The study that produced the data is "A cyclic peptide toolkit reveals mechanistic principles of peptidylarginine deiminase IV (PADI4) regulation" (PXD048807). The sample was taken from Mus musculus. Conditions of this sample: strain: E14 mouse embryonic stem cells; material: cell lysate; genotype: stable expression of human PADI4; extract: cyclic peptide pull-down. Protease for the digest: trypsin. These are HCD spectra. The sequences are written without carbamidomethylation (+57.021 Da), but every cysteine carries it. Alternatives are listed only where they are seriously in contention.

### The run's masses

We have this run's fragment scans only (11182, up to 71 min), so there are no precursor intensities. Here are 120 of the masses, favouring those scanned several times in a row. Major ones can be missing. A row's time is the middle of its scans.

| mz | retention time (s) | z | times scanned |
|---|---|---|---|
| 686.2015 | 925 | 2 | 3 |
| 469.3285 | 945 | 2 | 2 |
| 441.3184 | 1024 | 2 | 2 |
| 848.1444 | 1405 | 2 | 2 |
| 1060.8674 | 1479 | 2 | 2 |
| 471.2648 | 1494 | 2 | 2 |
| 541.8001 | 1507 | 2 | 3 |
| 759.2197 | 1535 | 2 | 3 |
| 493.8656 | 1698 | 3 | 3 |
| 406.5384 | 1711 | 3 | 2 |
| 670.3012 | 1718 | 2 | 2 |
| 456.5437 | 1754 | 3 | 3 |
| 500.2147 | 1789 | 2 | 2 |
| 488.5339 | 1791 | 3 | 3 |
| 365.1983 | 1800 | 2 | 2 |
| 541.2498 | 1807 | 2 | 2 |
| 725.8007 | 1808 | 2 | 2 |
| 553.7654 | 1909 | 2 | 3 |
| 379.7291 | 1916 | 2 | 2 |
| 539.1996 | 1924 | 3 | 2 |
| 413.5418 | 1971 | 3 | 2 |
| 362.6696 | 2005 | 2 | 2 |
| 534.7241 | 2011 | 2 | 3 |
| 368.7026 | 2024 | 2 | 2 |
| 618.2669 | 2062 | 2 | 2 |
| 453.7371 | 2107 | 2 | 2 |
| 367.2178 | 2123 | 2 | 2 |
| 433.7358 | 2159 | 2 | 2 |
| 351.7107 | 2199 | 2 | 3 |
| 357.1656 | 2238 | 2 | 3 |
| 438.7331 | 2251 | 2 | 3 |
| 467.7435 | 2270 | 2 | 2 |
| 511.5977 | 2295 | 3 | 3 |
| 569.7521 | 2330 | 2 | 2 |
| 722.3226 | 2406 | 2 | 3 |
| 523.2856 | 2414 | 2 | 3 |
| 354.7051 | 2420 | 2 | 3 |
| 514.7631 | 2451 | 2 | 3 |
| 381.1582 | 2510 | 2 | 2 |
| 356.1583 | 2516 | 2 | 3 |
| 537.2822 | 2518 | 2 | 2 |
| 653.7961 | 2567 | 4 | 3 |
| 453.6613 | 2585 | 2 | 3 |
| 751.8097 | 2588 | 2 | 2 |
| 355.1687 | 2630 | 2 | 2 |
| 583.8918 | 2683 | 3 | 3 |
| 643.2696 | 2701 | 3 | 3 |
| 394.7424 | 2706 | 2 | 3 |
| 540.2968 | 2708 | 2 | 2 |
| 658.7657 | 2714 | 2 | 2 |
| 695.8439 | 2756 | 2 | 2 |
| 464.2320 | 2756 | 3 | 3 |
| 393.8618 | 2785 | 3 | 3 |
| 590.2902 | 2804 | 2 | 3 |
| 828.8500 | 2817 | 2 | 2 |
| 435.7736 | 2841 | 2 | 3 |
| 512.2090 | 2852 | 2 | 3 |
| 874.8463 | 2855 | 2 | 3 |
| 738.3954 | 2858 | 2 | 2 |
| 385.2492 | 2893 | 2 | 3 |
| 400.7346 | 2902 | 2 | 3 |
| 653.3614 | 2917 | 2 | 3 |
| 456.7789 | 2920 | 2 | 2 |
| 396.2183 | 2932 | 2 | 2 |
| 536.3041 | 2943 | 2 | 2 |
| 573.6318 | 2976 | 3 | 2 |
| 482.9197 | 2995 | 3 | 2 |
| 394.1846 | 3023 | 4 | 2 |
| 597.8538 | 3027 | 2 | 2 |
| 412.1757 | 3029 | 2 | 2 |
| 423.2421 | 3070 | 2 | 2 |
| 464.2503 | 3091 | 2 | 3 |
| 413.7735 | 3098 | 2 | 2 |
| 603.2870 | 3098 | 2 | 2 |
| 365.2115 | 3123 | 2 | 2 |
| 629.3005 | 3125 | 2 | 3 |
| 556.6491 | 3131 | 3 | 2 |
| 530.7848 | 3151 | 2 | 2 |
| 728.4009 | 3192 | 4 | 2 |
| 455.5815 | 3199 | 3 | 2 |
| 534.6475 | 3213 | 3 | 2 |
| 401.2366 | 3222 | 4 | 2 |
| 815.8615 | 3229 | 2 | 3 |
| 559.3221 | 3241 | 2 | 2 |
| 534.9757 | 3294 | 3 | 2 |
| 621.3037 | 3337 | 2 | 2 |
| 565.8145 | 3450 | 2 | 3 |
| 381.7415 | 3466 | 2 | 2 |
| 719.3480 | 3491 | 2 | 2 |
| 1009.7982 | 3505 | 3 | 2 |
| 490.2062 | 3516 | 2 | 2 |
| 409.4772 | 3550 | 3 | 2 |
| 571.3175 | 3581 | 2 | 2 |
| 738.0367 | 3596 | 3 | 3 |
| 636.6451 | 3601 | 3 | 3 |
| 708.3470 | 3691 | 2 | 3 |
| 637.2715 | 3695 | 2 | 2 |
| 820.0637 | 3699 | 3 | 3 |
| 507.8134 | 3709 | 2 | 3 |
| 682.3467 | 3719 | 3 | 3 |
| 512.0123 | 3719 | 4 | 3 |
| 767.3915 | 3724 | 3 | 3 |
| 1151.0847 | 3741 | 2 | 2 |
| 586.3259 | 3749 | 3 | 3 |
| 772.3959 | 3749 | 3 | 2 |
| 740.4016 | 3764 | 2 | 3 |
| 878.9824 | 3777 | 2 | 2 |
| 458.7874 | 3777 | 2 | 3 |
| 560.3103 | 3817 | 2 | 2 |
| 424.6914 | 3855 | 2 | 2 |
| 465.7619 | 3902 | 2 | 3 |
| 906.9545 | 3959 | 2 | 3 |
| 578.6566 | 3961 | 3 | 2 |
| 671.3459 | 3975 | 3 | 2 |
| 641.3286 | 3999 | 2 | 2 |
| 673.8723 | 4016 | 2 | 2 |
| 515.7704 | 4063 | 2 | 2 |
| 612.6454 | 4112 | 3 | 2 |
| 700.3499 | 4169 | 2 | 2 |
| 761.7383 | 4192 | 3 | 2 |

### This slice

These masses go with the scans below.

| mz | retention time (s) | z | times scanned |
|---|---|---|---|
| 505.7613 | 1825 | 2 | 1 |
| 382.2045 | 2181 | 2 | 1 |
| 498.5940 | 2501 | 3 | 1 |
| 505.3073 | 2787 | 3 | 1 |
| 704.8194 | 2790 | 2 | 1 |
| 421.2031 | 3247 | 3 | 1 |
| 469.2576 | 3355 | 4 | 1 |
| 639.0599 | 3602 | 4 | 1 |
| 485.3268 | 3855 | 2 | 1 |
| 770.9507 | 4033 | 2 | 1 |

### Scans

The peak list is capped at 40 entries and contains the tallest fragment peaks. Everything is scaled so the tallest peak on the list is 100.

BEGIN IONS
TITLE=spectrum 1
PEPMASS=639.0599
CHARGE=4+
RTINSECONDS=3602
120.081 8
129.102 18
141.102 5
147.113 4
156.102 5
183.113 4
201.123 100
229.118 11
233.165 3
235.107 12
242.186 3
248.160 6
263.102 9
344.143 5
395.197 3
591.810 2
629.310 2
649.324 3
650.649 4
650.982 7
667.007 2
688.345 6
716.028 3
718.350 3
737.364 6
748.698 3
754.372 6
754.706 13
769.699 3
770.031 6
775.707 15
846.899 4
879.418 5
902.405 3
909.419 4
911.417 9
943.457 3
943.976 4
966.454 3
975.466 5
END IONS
Annotated peaks:
mz,ion
120.081,immonium F
129.102,y(1)-H2O+
147.113,y(1)+
201.123,a(2)+
229.118,b(2)+
235.107,int. DF-CO
242.186,int. LK
248.160,y(2)+
263.102,int. DF
344.143,b(3)+
395.197,y(3)+
591.810,y(9)++
649.324,y(10)++
650.649,y(15)+++
650.982,y(15)+++ isotope
688.345,y(16)+++
737.364,y(17)+++
775.707,y(18)+++
846.899,y(13)++
879.418,y(14)-CH4SO++
902.405,y(14)-H2O++
911.417,y(14)++
966.454,y(15)-H2O++
975.466,y(15)++
Peptide matches:
1. DIDFLKEEEHDRFLEEIM[+15.9949]TK: 99%

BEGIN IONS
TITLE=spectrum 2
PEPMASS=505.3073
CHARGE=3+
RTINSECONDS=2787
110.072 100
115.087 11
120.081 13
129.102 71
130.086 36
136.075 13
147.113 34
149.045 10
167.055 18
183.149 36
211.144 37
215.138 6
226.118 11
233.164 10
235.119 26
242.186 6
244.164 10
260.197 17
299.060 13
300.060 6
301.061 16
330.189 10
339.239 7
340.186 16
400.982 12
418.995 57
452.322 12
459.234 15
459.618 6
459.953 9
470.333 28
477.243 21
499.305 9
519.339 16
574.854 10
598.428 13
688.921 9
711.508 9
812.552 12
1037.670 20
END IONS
Annotated peaks:
mz,ion
110.072,immonium H
129.102,y(1)-H2O+
130.086,y(1)-NH3+
147.113,y(1)+
183.149,int. PL-CO
211.144,int. PL
215.138,int. TI
226.118,int. PQ
235.119,b(2)+
242.186,y(2)-H2O+
260.197,y(2)+
330.189,b(3)-H2O+
339.239,int. IKP
340.186,int. PLE
452.322,y(4)-H2O+
459.234,b(4)-H2O+
459.618,y(12)+++
459.953,y(12)+++ isotope
470.333,y(4)+
477.243,b(4)+
499.305,precursor-H2O+++
519.339,y(9)++
574.854,y(10)-H2O++
598.428,y(5)+
688.921,y(12)++
711.508,y(6)+
812.552,y(7)+
1037.670,y(9)+
Peptide matches:
1. HPLEPQTIKPILK: 99%

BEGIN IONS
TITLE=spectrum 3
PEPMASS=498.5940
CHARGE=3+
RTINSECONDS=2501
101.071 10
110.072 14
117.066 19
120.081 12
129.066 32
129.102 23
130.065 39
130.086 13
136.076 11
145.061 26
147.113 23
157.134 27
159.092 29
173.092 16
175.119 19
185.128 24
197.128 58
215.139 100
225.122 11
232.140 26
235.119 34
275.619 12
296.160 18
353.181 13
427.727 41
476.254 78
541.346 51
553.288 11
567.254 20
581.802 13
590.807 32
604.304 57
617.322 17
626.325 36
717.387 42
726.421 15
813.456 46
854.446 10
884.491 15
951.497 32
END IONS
Annotated peaks:
mz,ion
101.071,int. AG-CO
110.072,immonium H
129.066,int. AG
157.134,int. IA-CO
173.092,int. AT
175.119,y(1)+
185.128,int. IA
215.139,a(2)+
225.122,b(2)-H2O+
232.140,y(2)+
235.119,int. PH
296.160,b(3)-H2O+
353.181,b(4)-H2O+
427.727,y(8)++
476.254,y(9)++
553.288,y(11)-H2O++
581.802,y(12)-H2O++
590.807,y(12)++
604.304,y(6)+
617.322,y(13)-H2O++
626.325,y(13)++
717.387,y(7)+
854.446,y(8)+
951.497,y(9)+
Peptide matches:
1. EIAGATPHITAAEGR: 99%

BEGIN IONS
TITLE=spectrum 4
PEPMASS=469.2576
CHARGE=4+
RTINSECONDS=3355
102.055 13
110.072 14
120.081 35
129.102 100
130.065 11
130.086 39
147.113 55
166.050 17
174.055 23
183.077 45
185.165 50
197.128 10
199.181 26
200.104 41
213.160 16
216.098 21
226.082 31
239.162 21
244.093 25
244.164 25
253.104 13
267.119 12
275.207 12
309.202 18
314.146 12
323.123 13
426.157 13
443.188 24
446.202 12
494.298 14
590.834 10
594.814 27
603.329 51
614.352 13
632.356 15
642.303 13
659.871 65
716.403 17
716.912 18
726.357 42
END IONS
Annotated peaks:
mz,ion
102.055,immonium E
129.102,y(1)-H2O+
130.086,y(1)-NH3+
147.113,y(1)+
183.077,b(2)-NH3+
200.104,b(2)+
216.098,int. NE-CO
226.082,int. NE-H2O
244.093,int. NE
275.207,y(2)+
314.146,b(3)+
426.157,b(4)-NH3+
443.188,b(4)+
446.202,int. IW[+31.9898]N
494.298,y(8)++
594.814,y(9)-NH3++
603.329,y(9)++
614.352,y(5)-H2O+
632.356,y(5)+
659.871,y(10)++
Peptide matches:
1. AQNELIW[+31.9898]NIKDELKK: 90%

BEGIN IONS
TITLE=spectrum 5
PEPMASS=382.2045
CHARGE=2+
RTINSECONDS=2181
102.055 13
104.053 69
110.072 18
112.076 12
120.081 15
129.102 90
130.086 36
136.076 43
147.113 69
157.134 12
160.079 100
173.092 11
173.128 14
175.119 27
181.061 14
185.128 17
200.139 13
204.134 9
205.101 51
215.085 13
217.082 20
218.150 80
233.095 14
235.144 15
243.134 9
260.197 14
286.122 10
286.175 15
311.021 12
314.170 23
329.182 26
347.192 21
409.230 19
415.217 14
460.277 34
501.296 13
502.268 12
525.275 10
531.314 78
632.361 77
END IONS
Annotated peaks:
mz,ion
102.055,immonium E
104.053,immonium M
129.102,y(1)-H2O+
130.086,y(1)-NH3+
147.113,y(1)+
157.134,int. AL-CO
173.092,int. TA
185.128,int. AL
200.139,y(2)-H2O+
205.101,a(2)+
215.085,b(2)-H2O+
218.150,y(2)+
233.095,b(2)+
243.134,int. LE
286.122,b(3)-H2O+
286.175,int. TAL
314.170,int. ALE
329.182,y(3)-H2O+
347.192,y(3)+
415.217,int. TALE
460.277,y(4)+
531.314,y(5)+
632.361,y(6)+
Peptide matches:
1. MTALEAK: 99%

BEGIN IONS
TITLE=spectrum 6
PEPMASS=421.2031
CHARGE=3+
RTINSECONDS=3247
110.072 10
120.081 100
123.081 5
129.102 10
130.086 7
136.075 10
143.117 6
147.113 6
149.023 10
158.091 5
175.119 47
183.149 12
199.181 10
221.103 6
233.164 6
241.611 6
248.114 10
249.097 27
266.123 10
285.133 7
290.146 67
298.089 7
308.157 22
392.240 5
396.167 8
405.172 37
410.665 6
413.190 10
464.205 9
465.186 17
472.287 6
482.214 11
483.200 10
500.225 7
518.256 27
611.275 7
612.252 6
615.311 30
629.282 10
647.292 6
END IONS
Annotated peaks:
mz,ion
110.072,immonium H
120.081,immonium F
158.091,y(1)-NH3+
175.119,y(1)+
241.611,b(4)-H2O++
248.114,b(2)-H2O+
249.097,b(2)-NH3+
266.123,b(2)+
285.133,int. HF
290.146,y(2)+
308.157,y(5)++
396.167,b(3)-NH3+
405.172,y(3)+
413.190,b(3)+
482.214,b(4)-H2O+
483.200,b(4)-NH3+
500.225,b(4)+
518.256,y(4)+
615.311,y(5)+
629.282,b(5)-H2O+
647.292,b(5)+
Peptide matches:
1. QHFSFPLDDR: 99%

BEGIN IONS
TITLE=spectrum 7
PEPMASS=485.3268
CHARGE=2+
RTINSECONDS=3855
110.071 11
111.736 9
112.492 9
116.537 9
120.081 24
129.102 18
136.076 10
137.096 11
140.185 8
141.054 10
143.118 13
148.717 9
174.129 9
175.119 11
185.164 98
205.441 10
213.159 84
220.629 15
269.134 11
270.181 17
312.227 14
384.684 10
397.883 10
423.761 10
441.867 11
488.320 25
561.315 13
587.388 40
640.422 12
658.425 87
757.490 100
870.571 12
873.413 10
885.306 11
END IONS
Annotated peaks:
mz,ion
175.119,y(1)+
185.164,a(2)+
213.159,b(2)+
270.181,int. VAV
312.227,b(3)+
488.320,y(4)+
587.388,y(5)+
640.422,y(6)-H2O+
658.425,y(6)+
757.490,y(7)+
870.571,y(8)+
Peptide matches:
1. VLVAVLLSR: 99%

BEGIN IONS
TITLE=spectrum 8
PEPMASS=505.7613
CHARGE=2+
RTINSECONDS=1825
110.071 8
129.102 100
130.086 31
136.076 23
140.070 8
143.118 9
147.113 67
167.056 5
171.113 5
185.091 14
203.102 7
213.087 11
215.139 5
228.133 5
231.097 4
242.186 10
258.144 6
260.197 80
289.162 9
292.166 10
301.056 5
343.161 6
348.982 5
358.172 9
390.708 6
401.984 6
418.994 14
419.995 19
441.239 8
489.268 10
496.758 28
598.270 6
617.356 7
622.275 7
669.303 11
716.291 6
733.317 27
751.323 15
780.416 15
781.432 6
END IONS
Annotated peaks:
mz,ion
129.102,y(1)-H2O+
130.086,y(1)-NH3+
136.076,immonium Y
147.113,y(1)+
203.102,a(2)+
213.087,b(2)-H2O+
231.097,b(2)+
242.186,y(2)-H2O+
260.197,y(2)+
292.166,int. YK
343.161,int. NDI
358.172,int. KND
441.239,y(7)++
489.268,y(4)+
496.758,precursor-H2O++
617.356,y(5)+
733.317,b(6)-H2O+
751.323,b(6)+
780.416,y(6)+
Peptide matches:
1. ETYKNDIK: 99%

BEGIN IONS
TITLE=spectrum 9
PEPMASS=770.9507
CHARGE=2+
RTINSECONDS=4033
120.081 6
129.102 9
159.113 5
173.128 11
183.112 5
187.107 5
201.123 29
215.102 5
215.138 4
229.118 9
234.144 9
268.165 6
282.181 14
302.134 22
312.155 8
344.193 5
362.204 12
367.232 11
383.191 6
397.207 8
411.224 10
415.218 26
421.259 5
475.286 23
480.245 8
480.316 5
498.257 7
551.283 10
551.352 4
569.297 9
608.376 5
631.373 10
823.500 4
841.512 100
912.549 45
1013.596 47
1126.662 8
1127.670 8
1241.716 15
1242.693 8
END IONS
Annotated peaks:
mz,ion
129.102,y(1)-H2O+
159.113,int. SV-CO
173.128,a(2)+
183.112,b(2)-H2O+
187.107,int. SV
201.123,b(2)+
215.102,int. VD
215.138,int. LT
229.118,int. DL
234.144,y(2)+
268.165,int. PLG
282.181,b(3)-H2O+
302.134,int. SVD
344.193,y(3)-H2O+
362.204,y(3)+
367.232,int. PLGV
397.207,b(4)-H2O+
415.218,b(4)+
421.259,y(8)++
475.286,y(4)+
480.316,int. PLGVL
608.376,int. PLGVLQ
631.373,y(6)+
823.500,y(8)-H2O+
841.512,y(8)+
912.549,y(9)+
1013.596,y(10)+
1241.716,y(12)+
Peptide matches:
1. LSVDLTAPLGVLQSK: 99%

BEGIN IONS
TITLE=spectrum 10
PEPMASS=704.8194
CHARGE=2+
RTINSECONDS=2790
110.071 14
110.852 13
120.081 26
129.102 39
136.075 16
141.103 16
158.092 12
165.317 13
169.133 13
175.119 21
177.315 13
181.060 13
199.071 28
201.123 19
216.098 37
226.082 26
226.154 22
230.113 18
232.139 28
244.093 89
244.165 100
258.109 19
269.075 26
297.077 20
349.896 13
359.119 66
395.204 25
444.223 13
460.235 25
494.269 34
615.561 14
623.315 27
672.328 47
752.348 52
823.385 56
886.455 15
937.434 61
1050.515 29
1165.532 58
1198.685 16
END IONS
Annotated peaks:
mz,ion
136.075,immonium Y
158.092,y(1)-NH3+
175.119,y(1)+
216.098,a(2)+
226.082,b(2)-H2O+
232.139,y(2)+
244.093,b(2)+
359.119,b(3)+
395.204,y(3)+
494.269,y(4)+
623.315,y(5)+
752.348,y(6)+
823.385,y(7)+
937.434,y(8)+
1050.515,y(9)+
1165.532,y(10)+
Peptide matches:
1. NEDLNAEEVYGR: 99%

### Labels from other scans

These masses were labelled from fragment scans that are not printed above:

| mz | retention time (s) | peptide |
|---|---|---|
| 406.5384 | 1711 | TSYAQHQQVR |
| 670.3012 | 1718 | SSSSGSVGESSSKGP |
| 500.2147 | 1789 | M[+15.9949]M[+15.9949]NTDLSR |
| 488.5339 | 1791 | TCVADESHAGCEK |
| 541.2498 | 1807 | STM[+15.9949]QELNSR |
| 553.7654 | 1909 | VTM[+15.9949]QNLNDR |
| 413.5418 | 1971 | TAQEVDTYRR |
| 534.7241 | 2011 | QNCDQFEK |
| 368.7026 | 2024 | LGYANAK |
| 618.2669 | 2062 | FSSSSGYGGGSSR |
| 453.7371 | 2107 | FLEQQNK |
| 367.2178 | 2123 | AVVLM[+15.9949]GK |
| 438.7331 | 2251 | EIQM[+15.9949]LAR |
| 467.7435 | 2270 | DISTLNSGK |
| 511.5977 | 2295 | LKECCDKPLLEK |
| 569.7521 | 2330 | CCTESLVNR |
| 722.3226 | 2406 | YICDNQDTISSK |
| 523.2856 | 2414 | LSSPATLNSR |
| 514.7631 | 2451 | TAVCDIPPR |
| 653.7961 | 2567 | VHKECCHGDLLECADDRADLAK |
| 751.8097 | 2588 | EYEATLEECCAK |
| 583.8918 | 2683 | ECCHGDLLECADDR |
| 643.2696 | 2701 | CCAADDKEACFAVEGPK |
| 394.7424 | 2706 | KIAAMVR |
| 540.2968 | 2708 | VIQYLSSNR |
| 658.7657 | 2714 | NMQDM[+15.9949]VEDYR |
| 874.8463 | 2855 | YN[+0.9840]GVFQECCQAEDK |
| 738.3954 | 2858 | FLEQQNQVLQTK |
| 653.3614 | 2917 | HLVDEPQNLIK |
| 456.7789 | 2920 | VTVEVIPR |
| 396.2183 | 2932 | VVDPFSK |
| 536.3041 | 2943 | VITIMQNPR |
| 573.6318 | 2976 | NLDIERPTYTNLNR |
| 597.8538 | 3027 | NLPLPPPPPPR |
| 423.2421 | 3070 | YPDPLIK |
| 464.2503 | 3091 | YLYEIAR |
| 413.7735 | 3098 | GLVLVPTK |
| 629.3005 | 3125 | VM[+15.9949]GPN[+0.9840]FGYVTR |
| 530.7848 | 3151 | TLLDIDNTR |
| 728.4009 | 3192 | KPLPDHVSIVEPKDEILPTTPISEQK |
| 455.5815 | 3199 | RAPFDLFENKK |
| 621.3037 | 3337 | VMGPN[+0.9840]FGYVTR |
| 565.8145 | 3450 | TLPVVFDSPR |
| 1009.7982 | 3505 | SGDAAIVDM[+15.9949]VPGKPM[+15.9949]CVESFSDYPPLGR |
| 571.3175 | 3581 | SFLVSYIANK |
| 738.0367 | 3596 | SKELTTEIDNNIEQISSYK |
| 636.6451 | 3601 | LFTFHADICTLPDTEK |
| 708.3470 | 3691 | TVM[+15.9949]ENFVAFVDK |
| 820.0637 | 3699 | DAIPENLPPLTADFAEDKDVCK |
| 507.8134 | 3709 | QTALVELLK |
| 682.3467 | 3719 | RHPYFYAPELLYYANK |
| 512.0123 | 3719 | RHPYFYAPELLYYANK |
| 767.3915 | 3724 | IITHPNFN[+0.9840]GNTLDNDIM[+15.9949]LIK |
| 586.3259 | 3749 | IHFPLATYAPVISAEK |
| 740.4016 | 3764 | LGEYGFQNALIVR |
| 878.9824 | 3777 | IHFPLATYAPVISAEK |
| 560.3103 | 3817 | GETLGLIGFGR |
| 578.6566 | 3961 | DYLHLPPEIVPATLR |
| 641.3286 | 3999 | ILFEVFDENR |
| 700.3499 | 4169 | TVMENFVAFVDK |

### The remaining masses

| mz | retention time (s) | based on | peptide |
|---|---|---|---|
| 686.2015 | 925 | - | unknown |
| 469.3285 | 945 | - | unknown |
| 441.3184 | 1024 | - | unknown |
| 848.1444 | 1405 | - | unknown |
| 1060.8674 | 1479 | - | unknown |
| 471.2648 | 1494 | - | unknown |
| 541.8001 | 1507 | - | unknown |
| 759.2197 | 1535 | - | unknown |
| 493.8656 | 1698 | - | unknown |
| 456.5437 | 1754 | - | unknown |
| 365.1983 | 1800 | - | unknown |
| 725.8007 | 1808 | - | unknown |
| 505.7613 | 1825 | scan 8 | ETYKNDIK |
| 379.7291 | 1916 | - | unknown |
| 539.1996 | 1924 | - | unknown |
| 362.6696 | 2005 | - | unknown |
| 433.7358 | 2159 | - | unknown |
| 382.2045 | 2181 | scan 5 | MTALEAK |
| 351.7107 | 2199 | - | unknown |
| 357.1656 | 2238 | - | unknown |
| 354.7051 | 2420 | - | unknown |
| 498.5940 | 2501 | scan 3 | EIAGATPHITAAEGR |
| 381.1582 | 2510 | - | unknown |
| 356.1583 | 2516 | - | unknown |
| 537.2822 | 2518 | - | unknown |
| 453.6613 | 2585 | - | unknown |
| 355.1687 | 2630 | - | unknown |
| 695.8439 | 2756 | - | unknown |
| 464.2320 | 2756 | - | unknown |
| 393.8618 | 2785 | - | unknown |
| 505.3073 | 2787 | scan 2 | HPLEPQTIKPILK |
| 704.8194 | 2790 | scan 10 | NEDLNAEEVYGR |
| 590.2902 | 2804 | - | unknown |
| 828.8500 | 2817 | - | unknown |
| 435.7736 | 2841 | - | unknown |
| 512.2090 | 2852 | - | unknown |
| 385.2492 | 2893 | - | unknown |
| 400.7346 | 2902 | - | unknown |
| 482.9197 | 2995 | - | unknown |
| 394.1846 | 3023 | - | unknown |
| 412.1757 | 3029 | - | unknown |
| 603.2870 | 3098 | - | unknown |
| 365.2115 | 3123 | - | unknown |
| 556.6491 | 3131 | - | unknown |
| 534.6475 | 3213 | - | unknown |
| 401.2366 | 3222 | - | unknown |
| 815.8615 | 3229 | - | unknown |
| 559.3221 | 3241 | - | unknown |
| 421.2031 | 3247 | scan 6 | QHFSFPLDDR |
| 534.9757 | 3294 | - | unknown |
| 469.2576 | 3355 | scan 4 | AQNELIW[+31.9898]NIKDELKK |
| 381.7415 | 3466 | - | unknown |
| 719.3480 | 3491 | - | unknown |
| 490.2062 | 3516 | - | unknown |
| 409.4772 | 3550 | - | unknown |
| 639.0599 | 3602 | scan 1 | DIDFLKEEEHDRFLEEIM[+15.9949]TK |
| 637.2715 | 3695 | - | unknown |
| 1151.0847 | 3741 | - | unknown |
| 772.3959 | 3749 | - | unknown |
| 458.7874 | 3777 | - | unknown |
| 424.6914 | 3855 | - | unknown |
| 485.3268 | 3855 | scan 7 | VLVAVLLSR |
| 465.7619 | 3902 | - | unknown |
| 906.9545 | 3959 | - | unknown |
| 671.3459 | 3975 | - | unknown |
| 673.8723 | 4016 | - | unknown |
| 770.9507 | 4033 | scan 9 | LSVDLTAPLGVLQSK |
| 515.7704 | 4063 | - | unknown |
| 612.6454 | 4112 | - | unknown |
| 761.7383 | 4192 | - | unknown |